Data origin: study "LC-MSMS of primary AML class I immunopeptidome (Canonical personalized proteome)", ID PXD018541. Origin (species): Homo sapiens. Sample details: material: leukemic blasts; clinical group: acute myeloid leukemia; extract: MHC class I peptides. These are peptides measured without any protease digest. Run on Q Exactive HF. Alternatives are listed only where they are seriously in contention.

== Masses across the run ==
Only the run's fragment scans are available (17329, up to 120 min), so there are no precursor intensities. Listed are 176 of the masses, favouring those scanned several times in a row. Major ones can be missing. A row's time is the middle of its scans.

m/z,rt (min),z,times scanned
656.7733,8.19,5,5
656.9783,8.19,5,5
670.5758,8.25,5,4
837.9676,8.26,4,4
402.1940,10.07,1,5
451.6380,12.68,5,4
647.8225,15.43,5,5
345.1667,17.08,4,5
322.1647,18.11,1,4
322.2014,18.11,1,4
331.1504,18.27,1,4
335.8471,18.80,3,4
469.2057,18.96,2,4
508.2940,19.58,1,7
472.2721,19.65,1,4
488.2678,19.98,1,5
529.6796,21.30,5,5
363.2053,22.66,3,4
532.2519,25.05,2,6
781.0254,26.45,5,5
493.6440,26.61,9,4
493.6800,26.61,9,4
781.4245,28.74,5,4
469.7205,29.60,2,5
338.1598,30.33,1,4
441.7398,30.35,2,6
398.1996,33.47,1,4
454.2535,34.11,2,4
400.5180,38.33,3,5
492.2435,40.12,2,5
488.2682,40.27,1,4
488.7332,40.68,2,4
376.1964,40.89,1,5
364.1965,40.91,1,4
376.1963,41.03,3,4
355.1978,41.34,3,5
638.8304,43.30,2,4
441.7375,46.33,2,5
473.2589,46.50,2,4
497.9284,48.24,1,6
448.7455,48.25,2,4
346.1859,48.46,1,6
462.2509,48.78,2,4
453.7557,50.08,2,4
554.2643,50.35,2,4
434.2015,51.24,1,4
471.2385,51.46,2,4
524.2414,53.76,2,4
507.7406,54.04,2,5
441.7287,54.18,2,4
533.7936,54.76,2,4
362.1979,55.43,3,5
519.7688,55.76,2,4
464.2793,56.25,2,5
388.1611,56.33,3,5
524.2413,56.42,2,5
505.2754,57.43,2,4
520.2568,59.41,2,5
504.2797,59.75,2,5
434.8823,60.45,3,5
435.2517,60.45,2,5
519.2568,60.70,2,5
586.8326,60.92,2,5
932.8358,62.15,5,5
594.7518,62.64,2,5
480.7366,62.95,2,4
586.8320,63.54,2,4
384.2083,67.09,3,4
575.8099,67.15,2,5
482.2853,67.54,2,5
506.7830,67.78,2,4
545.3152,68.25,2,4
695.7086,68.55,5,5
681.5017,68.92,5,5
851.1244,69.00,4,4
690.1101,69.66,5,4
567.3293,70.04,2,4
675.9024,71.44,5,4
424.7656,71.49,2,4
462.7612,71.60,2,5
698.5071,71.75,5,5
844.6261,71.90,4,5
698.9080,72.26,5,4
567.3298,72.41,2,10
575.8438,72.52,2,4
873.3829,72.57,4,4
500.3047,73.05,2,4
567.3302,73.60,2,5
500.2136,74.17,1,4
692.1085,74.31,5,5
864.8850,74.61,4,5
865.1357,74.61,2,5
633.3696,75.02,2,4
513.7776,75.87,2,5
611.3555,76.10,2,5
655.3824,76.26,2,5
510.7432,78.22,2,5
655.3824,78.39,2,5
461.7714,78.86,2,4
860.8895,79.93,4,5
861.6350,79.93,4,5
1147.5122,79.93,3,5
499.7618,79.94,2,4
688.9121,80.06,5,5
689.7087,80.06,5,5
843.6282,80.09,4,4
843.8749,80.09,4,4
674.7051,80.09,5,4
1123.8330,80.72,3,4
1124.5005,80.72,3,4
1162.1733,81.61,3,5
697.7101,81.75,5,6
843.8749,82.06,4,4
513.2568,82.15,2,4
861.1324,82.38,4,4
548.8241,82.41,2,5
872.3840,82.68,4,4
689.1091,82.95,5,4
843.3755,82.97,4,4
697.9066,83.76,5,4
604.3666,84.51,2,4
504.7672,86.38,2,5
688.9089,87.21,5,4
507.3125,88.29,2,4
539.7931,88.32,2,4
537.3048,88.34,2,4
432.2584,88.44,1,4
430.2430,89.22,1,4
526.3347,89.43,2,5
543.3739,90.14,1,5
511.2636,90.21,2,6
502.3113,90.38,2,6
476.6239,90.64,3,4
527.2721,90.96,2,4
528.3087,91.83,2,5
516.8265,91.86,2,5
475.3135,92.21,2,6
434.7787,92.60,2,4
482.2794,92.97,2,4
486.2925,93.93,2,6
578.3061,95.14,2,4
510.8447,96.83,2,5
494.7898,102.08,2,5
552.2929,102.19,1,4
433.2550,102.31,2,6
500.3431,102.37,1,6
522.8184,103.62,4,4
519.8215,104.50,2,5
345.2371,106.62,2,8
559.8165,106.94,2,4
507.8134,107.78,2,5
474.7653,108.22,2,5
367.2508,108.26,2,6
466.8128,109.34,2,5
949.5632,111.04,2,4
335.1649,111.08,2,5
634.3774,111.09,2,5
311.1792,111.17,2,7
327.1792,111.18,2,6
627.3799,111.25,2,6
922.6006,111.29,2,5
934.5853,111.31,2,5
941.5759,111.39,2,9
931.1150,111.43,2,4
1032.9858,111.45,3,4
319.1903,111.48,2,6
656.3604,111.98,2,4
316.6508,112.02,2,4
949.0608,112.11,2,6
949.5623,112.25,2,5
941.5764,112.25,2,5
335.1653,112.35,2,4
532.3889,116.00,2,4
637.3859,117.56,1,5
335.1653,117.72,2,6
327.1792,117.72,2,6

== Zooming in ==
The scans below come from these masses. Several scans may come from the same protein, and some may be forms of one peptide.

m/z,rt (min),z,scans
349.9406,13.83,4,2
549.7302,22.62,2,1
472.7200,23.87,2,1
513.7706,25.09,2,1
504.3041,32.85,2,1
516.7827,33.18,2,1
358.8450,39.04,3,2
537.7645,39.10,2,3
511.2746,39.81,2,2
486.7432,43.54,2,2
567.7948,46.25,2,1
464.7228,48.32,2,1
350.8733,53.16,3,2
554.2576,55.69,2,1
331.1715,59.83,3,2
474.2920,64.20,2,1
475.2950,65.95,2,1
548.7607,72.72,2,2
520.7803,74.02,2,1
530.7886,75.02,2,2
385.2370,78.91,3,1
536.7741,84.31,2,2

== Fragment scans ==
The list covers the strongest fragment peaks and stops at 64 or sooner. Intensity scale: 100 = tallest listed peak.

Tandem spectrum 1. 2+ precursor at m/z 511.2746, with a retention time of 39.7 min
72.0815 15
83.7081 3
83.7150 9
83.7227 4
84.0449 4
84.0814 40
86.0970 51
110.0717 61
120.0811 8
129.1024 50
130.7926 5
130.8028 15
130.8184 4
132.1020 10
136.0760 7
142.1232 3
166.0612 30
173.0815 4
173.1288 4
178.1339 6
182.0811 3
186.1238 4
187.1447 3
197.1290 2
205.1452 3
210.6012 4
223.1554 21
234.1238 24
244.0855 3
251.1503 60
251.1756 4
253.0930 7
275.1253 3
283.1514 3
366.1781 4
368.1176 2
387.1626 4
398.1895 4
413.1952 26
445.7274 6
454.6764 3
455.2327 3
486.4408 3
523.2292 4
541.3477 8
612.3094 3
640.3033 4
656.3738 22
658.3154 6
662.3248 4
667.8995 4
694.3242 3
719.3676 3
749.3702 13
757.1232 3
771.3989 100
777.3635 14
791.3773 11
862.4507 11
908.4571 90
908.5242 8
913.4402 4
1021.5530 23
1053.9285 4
Matches:
1) LHDDRGPVL (confidence 0.99)
Source protein: U5 small nuclear ribonucleoprotein 200 kDa helicase (SNRNP200, O75643)
Fragment matches:
- y7, 771.3989
- y8, 908.4571
- H immonium, 110.0717
- b2, 251.1503
- L/I immonium, 86.0970
- y6, 656.3738
- a2, 223.1554
- V immonium, 72.0815
- b7, 791.3773
- y1, 132.1020
- y5, 541.3477
- HD internal, 253.0930
- b8²⁺, 445.7274
- b3, 366.1781
- DDR internal, 387.1626
- b6, 694.3242
- PV internal, 197.1290
- HDD internal, 368.1176

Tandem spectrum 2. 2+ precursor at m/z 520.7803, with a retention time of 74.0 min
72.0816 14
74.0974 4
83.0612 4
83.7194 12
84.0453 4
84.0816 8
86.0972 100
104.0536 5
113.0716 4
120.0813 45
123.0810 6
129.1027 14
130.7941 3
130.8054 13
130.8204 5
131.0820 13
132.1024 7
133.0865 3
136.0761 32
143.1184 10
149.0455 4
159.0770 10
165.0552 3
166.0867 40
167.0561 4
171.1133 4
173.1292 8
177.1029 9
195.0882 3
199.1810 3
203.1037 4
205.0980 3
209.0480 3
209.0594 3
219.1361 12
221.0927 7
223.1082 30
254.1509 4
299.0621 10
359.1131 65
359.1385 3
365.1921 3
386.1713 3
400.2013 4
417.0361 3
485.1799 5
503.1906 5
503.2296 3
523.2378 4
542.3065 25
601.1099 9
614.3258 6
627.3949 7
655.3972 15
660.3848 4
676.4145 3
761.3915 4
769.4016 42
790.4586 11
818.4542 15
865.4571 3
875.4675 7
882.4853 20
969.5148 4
Matches:
1) ASINRIYGF (confidence 0.99)
Source protein: Serine/threonine-protein phosphatase PP1-alpha catalytic subunit (PPP1CA, P62136) (or a close relative)
Fragment matches:
- L/I immonium, 86.0972
- F immonium, 120.0813
- y6, 769.4016
- y1, 166.0867
- Y immonium, 136.0761
- y2, 223.1082
- b5, 542.3065
- y7, 882.4853
- b7, 818.4542
- a2, 131.0820
- a7, 790.4586
- b2, 159.0770
- b8, 875.4675
- YG internal, 221.0927
- y8, 969.5148
- b3-H2O, 254.1509
- y2-H2O, 205.0980
- y3, 386.1713
- y7-NH3, 865.4571

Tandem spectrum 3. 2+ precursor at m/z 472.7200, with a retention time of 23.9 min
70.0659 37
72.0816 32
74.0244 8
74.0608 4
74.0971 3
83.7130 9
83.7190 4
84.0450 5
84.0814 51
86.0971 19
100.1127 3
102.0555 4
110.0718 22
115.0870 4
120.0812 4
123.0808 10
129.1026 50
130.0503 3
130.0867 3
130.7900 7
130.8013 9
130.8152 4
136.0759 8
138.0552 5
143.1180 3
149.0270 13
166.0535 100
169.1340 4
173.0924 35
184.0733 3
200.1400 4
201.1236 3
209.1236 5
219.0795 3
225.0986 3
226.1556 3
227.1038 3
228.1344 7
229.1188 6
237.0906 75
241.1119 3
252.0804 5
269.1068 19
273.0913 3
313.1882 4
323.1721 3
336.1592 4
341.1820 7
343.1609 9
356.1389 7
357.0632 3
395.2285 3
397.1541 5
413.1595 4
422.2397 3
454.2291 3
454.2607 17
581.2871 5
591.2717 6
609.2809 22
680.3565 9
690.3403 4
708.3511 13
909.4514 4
Matches:
1) MHSGPVVAM[Oxidation] (confidence 0.99)
Source protein: Nucleoside diphosphate kinase A (NME1, P15531)
Fragment matches:
- y1, 166.0535
- y2, 237.0906
- P immonium, 70.0659
- y2-CH4SO, 173.0924
- V immonium, 72.0816
- H immonium, 110.0718
- b6, 609.2809
- b2, 269.1068
- b7, 708.3511
- a7, 680.3565
- SGPV internal, 341.1820
- b3, 356.1389
- b6-H2O, 591.2717
- a6, 581.2871
- b4, 413.1595
- b7-H2O, 690.3403
- y3, 336.1592
- y1-CH4SO, 102.0555
- y2-H2O, 219.0795
- a2, 241.1119
- HS internal, 225.0986

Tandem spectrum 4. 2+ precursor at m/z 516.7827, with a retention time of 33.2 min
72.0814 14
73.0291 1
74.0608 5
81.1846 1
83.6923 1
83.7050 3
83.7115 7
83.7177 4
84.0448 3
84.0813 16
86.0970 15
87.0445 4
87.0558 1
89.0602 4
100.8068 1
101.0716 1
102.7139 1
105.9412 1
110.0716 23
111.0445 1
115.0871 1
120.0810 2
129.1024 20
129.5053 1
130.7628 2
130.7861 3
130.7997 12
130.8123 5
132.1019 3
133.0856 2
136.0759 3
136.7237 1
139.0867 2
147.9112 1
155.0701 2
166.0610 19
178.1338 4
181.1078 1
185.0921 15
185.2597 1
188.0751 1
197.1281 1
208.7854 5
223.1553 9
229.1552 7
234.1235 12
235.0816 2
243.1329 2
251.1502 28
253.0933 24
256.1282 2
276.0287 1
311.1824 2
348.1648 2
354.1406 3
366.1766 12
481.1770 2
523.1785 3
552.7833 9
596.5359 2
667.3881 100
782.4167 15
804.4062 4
Matches:
1) IHDPGRGAPL (confidence 0.90)
Source protein: Large ribosomal subunit protein uL2 (RPL8, P62917)
Fragment matches:
- y7, 667.3881
- b2, 251.1502
- HD internal, 253.0933
- H immonium, 110.0716
- y8, 782.4167
- L/I immonium, 86.0970
- b3, 366.1766
- a2, 223.1553
- y2, 229.1552
- b8, 804.4062
- y1, 132.1019
- b3-H2O, 348.1648
- PGR internal, 311.1824

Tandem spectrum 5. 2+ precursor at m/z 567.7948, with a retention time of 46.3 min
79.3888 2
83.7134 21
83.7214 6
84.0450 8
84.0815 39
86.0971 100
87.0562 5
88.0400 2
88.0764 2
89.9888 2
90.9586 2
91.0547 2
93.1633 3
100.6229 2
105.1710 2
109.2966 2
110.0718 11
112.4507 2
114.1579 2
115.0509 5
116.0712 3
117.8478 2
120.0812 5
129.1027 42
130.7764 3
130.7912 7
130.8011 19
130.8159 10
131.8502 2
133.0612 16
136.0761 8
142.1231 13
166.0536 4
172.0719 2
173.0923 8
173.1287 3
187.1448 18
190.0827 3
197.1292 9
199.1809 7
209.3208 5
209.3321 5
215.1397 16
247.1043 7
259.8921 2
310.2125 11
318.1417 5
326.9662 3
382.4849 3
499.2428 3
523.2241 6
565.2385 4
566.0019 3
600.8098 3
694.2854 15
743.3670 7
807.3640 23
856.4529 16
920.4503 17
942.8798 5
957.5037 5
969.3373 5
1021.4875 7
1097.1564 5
Matches:
1) ITLIERENM[Oxidation] (confidence 0.99)
Source protein: SWI/SNF-related matrix-associated actin-dependent regulator of chromatin subfamily A member 5 (SMARCA5, O60264)
Fragment matches:
- L/I immonium, 86.0971
- y6, 807.3640
- a2, 187.1448
- y7, 920.4503
- b2, 215.1397
- y7-CH4SO, 856.4529
- y5, 694.2854
- b3-H2O, 310.2125
- b2-H2O, 197.1292
- E-H2O immonium, 84.0450
- y8, 1021.4875
- y6-CH4SO, 743.3670
- N immonium, 87.0562
- y8-CH4SO, 957.5037
- y4, 565.2385
- y1, 166.0536

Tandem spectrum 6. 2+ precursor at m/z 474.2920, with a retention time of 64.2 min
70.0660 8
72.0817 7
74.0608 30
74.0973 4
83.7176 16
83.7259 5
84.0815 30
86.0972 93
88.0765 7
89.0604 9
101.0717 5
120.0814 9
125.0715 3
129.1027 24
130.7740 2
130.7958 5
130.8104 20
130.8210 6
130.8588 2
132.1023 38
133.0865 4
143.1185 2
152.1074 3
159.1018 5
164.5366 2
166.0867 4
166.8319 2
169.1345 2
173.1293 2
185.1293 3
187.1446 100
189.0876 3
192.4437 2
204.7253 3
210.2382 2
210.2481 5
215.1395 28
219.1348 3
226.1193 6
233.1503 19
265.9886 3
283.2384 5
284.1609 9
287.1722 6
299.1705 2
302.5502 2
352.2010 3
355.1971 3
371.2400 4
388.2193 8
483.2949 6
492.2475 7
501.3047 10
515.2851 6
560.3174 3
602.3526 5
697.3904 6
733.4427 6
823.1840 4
Matches: unidentified

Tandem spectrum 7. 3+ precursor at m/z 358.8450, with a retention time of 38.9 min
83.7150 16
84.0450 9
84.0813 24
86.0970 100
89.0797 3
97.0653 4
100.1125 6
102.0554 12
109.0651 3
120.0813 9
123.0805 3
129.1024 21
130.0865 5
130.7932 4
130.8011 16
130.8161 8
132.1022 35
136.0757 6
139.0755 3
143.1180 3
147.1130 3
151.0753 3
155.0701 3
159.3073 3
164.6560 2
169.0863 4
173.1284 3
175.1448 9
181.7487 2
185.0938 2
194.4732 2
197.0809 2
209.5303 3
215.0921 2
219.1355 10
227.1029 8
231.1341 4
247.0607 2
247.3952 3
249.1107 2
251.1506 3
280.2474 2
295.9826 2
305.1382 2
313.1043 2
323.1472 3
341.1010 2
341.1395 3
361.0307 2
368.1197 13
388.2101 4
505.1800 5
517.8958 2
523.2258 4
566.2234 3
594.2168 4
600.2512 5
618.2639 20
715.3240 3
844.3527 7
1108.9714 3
Matches:
1) LHHDDPEVL (confidence 0.99)
Source protein: Importin subunit alpha-1 (KPNA2, P52292)
Fragment matches:
- L/I immonium, 86.0970
- y1, 132.1022
- b5, 618.2639
- HDD internal, 368.1197
- E immonium, 102.0554
- E-H2O immonium, 84.0450
- b7, 844.3527
- b5-H2O, 600.2512
- HHDD internal, 505.1800
- b3, 388.2101
- b2, 251.1506
- b6, 715.3240

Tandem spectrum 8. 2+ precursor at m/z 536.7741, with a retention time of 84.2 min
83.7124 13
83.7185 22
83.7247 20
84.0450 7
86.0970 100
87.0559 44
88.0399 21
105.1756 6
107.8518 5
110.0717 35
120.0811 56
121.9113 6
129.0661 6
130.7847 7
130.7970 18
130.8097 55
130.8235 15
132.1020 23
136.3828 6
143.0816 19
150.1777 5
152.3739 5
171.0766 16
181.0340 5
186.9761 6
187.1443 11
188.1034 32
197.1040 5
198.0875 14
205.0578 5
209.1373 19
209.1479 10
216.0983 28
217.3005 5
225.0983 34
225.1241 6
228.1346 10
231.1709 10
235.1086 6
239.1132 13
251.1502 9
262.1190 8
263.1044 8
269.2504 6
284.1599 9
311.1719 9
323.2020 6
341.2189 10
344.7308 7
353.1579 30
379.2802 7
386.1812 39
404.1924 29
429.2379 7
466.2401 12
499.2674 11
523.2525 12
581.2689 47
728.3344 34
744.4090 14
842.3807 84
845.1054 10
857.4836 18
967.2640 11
Matches:
1) SHQLDFNVL (confidence 0.99)
Source protein: Lysine-specific histone demethylase 1A (KDM1A, O60341)
Fragment matches:
- L/I immonium, 86.0970
- b7, 842.3807
- F immonium, 120.0811
- b5, 581.2689
- N immonium, 87.0559
- H immonium, 110.0717
- b6, 728.3344
- b2, 225.0983
- b3, 353.1579
- y1, 132.1020
- D immonium, 88.0399
- b4, 466.2401
- y2, 231.1709
- FN internal, 262.1190
- DF internal, 263.1044
- Q-NH3 immonium, 84.0450
- DF-CO internal, 235.1086
- a2, 197.1040

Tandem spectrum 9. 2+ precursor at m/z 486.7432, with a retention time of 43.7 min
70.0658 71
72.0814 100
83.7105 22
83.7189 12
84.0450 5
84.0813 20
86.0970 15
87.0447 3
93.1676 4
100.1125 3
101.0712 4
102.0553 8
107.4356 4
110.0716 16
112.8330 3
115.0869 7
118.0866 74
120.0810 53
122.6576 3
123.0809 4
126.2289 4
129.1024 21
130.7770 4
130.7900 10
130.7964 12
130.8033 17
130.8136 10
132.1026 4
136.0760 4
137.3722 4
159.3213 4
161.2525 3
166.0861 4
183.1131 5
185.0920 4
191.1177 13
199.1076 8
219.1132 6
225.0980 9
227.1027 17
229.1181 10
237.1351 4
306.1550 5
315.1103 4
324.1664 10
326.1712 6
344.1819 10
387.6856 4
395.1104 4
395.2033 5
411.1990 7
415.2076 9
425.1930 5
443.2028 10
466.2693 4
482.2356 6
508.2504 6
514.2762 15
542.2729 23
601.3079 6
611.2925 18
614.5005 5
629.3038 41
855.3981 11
Matches:
1) FASHVSPEV (confidence 0.98)
Source protein: ADP-ribosylation factor GTPase-activating protein 3 (ARFGAP3, Q9NP61)
Fragment matches:
- V immonium, 72.0814
- y1, 118.0866
- P immonium, 70.0658
- F immonium, 120.0810
- b6, 629.3038
- b5, 542.2729
- b6-H2O, 611.2925
- PE internal, 227.1027
- H immonium, 110.0716
- a5, 514.2762
- a2, 191.1177
- b8, 855.3981
- y2-H2O, 229.1181
- b4, 443.2028
- SHV internal, 324.1664
- y3, 344.1819
- SH internal, 225.0980
- a4, 415.2076
- PE-CO internal, 199.1076
- E immonium, 102.0553
- SHVS internal, 411.1990
- b2, 219.1132
- y3-H2O, 326.1712
- a6, 601.3079
- ASHV internal, 395.2033
- b4-H2O, 425.1930
- SHV-H2O internal, 306.1550
- E-H2O immonium, 84.0450
- HV internal, 237.1351
- SP internal, 185.0920

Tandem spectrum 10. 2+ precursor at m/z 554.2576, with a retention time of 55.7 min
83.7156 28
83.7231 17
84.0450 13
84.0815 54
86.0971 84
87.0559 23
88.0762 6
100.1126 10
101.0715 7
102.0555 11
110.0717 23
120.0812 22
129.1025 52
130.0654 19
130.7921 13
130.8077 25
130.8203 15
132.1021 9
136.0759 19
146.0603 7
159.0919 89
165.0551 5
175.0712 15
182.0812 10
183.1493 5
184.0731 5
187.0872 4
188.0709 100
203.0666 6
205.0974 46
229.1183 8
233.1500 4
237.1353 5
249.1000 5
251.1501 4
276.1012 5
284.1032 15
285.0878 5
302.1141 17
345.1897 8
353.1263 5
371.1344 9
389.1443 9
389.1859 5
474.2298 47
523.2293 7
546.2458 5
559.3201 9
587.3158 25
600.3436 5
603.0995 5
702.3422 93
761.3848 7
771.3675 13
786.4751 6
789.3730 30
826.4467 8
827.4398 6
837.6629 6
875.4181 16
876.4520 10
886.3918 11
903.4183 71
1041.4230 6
Matches:
1) RSTELDSNW (confidence 0.99)
Source protein: ADP-ribosylation factor GTPase-activating protein 3 (ARFGAP3, Q9NP61) (or a close relative)
Fragment matches:
- b6, 702.3422
- W immonium, 159.0919
- L/I immonium, 86.0971
- b8, 903.4183
- b4, 474.2298
- y1, 205.0974
- b7, 789.3730
- b5, 587.3158
- N immonium, 87.0559
- y2-NH3, 302.1141
- a8, 875.4181
- DS-CO internal, 175.0712
- E-H2O immonium, 84.0450
- b7-H2O, 771.3675
- E immonium, 102.0555
- b8-NH3, 886.3918
- a5, 559.3201
- y3-NH3, 389.1443
- LD internal, 229.1183
- b3, 345.1897
- a7, 761.3848
- DS internal, 203.0666
- y1-H2O, 187.0872

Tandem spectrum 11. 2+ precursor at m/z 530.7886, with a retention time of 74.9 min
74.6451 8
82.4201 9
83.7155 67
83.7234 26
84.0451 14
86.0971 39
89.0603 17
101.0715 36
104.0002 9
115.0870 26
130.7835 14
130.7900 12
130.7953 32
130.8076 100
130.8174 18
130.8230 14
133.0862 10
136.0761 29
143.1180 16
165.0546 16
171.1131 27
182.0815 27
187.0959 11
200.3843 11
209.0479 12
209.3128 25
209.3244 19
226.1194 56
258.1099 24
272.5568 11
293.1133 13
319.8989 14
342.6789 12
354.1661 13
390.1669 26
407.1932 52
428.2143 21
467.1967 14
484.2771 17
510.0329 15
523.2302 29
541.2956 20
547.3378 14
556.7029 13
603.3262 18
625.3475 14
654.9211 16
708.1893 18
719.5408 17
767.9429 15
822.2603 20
Matches:
1) AVQELLPQY (confidence 0.99)
Source protein: DNA replication licensing factor MCM7 (MCM7, P33993)
Fragment matches:
- y3, 407.1932
- L/I immonium, 86.0971
- Q immonium, 101.0715
- Y immonium, 136.0761
- b2, 171.1131
- y1, 182.0815
- y3-NH3, 390.1669
- b4, 428.2143
- b5, 541.2956
- QELL internal, 484.2771
- a2, 143.1180
- E-H2O immonium, 84.0451
- y2-NH3, 293.1133

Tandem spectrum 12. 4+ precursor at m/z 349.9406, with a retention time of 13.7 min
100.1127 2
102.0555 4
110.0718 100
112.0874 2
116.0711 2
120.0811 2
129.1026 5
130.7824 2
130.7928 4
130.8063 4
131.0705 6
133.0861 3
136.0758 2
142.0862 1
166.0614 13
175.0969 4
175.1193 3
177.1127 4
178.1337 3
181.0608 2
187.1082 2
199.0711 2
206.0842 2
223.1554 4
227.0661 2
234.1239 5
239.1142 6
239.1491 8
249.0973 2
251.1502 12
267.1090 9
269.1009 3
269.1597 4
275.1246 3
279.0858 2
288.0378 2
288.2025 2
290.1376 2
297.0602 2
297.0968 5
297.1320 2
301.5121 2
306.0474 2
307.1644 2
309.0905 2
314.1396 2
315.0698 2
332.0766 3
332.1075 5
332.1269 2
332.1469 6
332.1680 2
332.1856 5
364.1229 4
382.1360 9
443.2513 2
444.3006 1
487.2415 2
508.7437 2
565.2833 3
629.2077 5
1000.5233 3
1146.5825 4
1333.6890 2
Matches: unassigned

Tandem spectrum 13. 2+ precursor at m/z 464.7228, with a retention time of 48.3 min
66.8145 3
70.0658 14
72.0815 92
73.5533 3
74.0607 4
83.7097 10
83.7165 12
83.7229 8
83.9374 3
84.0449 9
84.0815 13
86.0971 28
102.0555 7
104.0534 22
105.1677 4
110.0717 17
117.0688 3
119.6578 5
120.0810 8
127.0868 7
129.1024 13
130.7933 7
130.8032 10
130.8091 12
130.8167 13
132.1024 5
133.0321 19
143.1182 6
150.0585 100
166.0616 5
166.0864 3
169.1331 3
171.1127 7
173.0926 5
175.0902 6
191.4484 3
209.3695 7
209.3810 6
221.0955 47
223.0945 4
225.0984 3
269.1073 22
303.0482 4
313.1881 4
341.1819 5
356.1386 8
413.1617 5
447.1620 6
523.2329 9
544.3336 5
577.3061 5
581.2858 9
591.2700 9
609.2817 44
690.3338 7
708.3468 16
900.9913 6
Against scan 3, the neutral mass is about 15.99 Da lighter. Shared peaks include that scan's b2, b3, b4, b6 and b7. Moved by the same mass: that scan's y1 to 150.0585, y2 to 221.0955.
Matches:
1) MHSGPVVAM (confidence 0.99)
Source protein: Nucleoside diphosphate kinase A (NME1, P15531)
Fragment matches:
- y1, 150.0585
- V immonium, 72.0815
- y2, 221.0955
- b6, 609.2817
- b2, 269.1073
- M immonium, 104.0534
- H immonium, 110.0717
- b7, 708.3468
- P immonium, 70.0658
- a6, 581.2858
- b6-H2O, 591.2700
- b3, 356.1386
- VA internal, 171.1127
- b7-H2O, 690.3338
- VA-CO internal, 143.1182
- SGPV internal, 341.1819
- b4, 413.1617
- HS internal, 225.0984

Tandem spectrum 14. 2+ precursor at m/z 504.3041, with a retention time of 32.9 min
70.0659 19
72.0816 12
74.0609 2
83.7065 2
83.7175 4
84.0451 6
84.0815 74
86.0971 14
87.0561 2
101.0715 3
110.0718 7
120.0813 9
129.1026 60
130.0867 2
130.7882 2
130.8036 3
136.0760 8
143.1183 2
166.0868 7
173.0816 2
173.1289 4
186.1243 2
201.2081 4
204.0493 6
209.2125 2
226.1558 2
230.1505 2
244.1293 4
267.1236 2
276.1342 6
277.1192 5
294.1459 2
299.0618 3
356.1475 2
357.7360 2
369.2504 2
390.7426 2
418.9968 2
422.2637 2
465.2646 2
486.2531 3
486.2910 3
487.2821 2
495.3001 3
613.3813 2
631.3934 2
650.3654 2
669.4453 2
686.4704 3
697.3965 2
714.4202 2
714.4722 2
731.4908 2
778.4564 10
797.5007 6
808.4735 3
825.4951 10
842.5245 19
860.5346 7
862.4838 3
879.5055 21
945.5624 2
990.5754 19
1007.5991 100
Matches:
1) KTKRSIQF (confidence 0.99)
Source protein: Tubulin alpha-1B chain (TUBA1B, P68363) (or a close relative)
Fragment matches:
- precursor, 1007.5991
- K-NH3 immonium, 84.0815
- y7, 879.5055
- b7, 842.5245
- L/I immonium, 86.0971
- y6, 778.4564
- b7-NH3, 825.4951
- F immonium, 120.0813
- y1, 166.0868
- Q-NH3 immonium, 84.0451
- y2-H2O, 276.1342
- y2-NH3, 277.1192
- y7-NH3, 862.4838
- precursor-H2O²⁺, 495.3001
- Q immonium, 101.0715
- b2, 230.1505
- y5, 650.3654
- T immonium, 74.0609
- b6²⁺, 357.7360
- y2, 294.1459

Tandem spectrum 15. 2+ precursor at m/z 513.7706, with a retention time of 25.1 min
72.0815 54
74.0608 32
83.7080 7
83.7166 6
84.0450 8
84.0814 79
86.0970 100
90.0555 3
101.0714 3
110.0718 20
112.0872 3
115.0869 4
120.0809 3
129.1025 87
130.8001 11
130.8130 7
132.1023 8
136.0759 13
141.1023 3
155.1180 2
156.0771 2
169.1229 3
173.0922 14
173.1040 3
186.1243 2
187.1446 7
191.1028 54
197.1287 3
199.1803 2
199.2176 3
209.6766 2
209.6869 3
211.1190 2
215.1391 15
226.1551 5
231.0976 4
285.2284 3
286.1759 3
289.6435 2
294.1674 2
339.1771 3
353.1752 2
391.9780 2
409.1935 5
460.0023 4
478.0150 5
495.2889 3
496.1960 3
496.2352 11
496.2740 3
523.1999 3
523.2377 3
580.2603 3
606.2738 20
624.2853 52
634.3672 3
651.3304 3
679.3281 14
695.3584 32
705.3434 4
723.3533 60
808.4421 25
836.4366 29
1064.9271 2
Matches:
1) RHDNTVITA (confidence 0.99)
Source protein: PH-interacting protein (PHIP, Q8WWQ0)
Fragment matches:
- L/I immonium, 86.0970
- b6, 723.3533
- V immonium, 72.0815
- y2, 191.1028
- b5, 624.2853
- T immonium, 74.0608
- a6, 695.3584
- b7, 836.4366
- a7, 808.4421
- b5-H2O, 606.2738
- H immonium, 110.0718
- IT internal, 215.1391
- y2-H2O, 173.0922
- IT-CO internal, 187.1446
- b3, 409.1935
- b6-H2O, 705.3434
- R-NH3 immonium, 112.0872
- y3-H2O, 286.1759
- IT-H2O internal, 197.1287
- b4, 523.2377
- y1, 90.0555
- b6-H2O²⁺, 353.1752
- b2, 294.1674

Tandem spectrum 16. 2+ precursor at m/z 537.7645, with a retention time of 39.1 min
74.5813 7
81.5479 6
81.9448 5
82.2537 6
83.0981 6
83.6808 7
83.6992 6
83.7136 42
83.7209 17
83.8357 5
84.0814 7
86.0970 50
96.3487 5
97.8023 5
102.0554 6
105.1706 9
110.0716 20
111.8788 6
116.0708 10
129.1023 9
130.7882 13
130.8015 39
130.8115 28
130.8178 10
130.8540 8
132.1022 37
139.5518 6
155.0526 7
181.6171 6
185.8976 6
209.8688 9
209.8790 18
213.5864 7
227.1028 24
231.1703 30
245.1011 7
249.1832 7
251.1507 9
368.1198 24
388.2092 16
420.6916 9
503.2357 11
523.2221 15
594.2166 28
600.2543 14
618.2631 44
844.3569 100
The same neutral mass as scan 7, at another charge and at about the same time. The peaks in common include that scan's b2, b3, b5, b7 and y1.
Matches:
1) LHHDDPEVL (confidence 0.99)
Source protein: Importin subunit alpha-1 (KPNA2, P52292)
Fragment matches:
- b7, 844.3569
- L/I immonium, 86.0970
- b5, 618.2631
- y1, 132.1022
- y2, 231.1703
- HDD internal, 368.1198
- PE internal, 227.1028
- H immonium, 110.0716
- b3, 388.2092
- b5-H2O, 600.2543
- b4, 503.2357
- b2, 251.1507
- E immonium, 102.0554

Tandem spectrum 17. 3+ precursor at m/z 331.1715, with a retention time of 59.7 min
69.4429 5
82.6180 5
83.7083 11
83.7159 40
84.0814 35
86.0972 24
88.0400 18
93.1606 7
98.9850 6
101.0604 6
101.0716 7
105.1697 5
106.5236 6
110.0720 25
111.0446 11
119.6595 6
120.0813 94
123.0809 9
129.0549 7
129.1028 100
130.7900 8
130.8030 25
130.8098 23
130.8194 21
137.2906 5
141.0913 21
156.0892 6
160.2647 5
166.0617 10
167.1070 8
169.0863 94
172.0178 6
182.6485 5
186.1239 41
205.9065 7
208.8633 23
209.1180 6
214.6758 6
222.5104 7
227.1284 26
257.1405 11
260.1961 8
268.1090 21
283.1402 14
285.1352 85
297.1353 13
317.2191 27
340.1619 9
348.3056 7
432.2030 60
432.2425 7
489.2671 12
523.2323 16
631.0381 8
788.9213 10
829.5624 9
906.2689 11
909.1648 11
Matches:
1) FHFAGDGKL (confidence 0.99)
Source protein: Integrin beta-2 (ITGB2, P05107) (or a close relative)
Fragment matches:
- F immonium, 120.0813
- b2, 285.1352
- b3, 432.2030
- K-NH3 immonium, 84.0814
- y3, 317.2191
- H immonium, 110.0720
- L/I immonium, 86.0972
- D immonium, 88.0400
- y5, 489.2671
- a2, 257.1405
- y2, 260.1961
- y4, 432.2425

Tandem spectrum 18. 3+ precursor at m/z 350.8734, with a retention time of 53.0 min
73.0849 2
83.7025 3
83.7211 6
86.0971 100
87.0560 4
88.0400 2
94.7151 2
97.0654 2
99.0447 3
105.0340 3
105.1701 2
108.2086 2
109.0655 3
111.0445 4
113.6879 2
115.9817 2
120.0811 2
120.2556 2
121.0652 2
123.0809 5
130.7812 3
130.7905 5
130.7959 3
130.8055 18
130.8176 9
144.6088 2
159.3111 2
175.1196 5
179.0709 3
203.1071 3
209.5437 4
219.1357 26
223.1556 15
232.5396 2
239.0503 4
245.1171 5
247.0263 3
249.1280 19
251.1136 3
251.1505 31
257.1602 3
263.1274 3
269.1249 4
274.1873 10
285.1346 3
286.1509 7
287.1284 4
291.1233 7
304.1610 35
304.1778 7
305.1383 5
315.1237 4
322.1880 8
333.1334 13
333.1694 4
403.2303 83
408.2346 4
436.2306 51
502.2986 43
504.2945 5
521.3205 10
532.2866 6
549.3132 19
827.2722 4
Matches:
1) HLANIVERV (confidence 0.99)
Source protein: E3 ubiquitin-protein ligase TRIM22 (TRIM22, Q8IYM9)
Fragment matches:
- L/I immonium, 86.0971
- y3, 403.2303
- b4, 436.2306
- y4, 502.2986
- b2, 251.1505
- b5, 549.3132
- a2, 223.1556
- y2, 274.1873
- a5, 521.3205
- b3, 322.1880
- b3-H2O, 304.1778
- ER internal, 286.1509
- b5-NH3, 532.2866
- a4, 408.2346
- N immonium, 87.0560
- y2-NH3, 257.1602

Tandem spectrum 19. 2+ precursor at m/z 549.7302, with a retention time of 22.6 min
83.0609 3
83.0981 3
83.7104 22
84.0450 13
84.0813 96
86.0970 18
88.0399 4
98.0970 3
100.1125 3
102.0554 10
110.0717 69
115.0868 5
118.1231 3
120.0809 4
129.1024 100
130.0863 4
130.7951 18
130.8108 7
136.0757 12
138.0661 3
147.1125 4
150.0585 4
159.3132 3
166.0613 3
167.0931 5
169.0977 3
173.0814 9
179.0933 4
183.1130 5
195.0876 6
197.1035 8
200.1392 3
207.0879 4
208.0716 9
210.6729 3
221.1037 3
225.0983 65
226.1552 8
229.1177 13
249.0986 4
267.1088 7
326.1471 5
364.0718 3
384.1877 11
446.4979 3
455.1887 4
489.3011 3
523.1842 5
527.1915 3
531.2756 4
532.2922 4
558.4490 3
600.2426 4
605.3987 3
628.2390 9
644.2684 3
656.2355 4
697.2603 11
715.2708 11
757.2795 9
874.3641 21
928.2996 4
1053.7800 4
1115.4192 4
Matches:
1) SHTEMEHEV (confidence 0.98)
Source protein: DNA damage-binding protein 1 (DDB1, Q16531)
Fragment matches:
- H immonium, 110.0717
- b2, 225.0983
- y7, 874.3641
- E-H2O immonium, 84.0450
- y2-H2O, 229.1177
- b6, 715.2708
- y3, 384.1877
- b6-H2O, 697.2603
- E immonium, 102.0554
- a2, 197.1035
- b3, 326.1471
- b4, 455.1887
- b2-H2O, 207.0879
- EMEH internal, 527.1915
- y5, 644.2684

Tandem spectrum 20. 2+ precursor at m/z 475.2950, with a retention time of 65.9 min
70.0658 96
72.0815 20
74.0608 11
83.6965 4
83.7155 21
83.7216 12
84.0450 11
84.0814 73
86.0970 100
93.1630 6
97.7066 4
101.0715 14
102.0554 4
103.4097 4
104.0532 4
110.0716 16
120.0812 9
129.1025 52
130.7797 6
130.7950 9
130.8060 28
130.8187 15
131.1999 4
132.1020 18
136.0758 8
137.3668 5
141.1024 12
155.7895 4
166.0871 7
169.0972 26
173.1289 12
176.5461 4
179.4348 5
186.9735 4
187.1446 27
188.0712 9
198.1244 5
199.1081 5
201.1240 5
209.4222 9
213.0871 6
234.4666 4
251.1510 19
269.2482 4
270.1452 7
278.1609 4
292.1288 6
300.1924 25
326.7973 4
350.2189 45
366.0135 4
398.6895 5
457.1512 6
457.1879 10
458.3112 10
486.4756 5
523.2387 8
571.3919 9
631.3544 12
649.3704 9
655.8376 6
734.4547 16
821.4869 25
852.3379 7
Matches:
1) KSYLAVRL (confidence 0.95)
Source protein: U3 small nucleolar RNA-associated protein NOL7 (NOL7, Q9UMY1)
Fragment matches:
- L/I immonium, 86.0970
- K-NH3 immonium, 84.0814
- y7, 821.4869
- V immonium, 72.0815
- y1, 132.1020
- y6, 734.4547
- y4, 458.3112
- y5, 571.3919
- Y immonium, 136.0758
- b2-NH3, 199.1081
- b2-H2O, 198.1244

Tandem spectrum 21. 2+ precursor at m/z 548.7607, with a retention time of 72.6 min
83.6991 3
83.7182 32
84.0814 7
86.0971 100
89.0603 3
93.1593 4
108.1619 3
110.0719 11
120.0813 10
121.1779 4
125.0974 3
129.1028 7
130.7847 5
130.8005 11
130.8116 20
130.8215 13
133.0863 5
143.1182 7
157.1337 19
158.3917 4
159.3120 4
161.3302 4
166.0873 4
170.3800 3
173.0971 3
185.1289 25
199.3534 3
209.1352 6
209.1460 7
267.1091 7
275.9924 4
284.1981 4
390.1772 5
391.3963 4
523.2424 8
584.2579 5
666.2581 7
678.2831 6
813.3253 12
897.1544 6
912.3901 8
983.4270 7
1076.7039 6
Matches:
1) IAVFM[Oxidation]EHSF (confidence 0.99)
Source protein: Guanylate-binding protein 4 (GBP4, Q96PP9)
Fragment matches:
- L/I immonium, 86.0971
- b2, 185.1289
- a2, 157.1337
- y6, 813.3253
- H immonium, 110.0719
- F immonium, 120.0813
- y7, 912.3901
- y8, 983.4270
- EH internal, 267.1091
- y5, 666.2581
- y3, 390.1772
- y1, 166.0873
- b3, 284.1981

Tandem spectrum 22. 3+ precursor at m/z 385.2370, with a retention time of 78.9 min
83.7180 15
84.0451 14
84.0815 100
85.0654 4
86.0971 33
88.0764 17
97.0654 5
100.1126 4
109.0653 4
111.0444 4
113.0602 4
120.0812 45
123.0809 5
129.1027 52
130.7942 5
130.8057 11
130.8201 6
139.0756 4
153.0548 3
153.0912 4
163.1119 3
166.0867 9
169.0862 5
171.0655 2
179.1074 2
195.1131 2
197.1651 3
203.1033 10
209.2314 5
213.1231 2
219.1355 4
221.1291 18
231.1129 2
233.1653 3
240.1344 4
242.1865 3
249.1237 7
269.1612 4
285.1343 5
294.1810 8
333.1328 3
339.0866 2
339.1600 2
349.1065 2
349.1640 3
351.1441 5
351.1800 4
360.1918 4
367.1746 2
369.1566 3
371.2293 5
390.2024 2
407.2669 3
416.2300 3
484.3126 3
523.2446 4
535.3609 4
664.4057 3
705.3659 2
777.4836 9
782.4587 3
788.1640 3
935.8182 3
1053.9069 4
Matches:
1) KTFLEKLKF (confidence 0.99)
Source protein: Glycylpeptide N-tetradecanoyltransferase 1 (NMT1, P30419) (or a close relative)
Fragment matches:
- K-NH3 immonium, 84.0815
- F immonium, 120.0812
- L/I immonium, 86.0971
- E-H2O immonium, 84.0451
- y1, 166.0867
- y6, 777.4836
- y2, 294.1810
- LEK internal, 371.2293
- b3-NH3, 360.1918
- y4, 535.3609
- y5, 664.4057
- y3, 407.2669
- LEKL internal, 484.3126
- b2-NH3, 213.1231
- FLE internal, 390.2024

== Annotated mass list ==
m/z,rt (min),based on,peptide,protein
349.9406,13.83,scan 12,no label,-
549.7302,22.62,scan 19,SHTEMEHEV,DDB1
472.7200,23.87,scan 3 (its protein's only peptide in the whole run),MHSGPVVAM[Oxidation],NME1 (rests on one peptide)
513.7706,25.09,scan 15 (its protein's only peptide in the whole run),RHDNTVITA,PHIP (rests on one peptide)
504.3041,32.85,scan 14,KTKRSIQF,TUBA1B (or a close relative)
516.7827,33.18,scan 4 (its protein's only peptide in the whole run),IHDPGRGAPL,RPL8 (rests on one peptide)
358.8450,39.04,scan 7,LHHDDPEVL,KPNA2
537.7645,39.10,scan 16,LHHDDPEVL,KPNA2
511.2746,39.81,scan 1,LHDDRGPVL,SNRNP200
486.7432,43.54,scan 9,FASHVSPEV,ARFGAP3
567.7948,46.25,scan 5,ITLIERENM[Oxidation],SMARCA5
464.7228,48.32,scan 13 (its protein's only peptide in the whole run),MHSGPVVAM,NME1 (rests on one peptide)
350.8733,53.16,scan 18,HLANIVERV,TRIM22
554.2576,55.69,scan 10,RSTELDSNW,ARFGAP3 (or a close relative)
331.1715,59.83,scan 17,FHFAGDGKL,ITGB2 (or a close relative)
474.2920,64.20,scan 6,no label,-
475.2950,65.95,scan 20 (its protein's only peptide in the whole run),KSYLAVRL,NOL7 (rests on one peptide)
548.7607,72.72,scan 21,IAVFM[Oxidation]EHSF,GBP4
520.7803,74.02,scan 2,ASINRIYGF,PPP1CA (or a close relative)
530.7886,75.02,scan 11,AVQELLPQY,MCM7
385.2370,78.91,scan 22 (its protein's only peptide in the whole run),KTFLEKLKF,NMT1 (or a close relative) (rests on one peptide)
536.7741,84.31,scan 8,SHQLDFNVL,KDM1A

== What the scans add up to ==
- Scans 9 and 10: 2 peptides of ADP-ribosylation factor GTPase-activating protein 3 (ARFGAP3, Q9NP61). These scans cover residues 63-71 and 152-160 of its 516 residues. 1 of the peptides could also come from a close relative.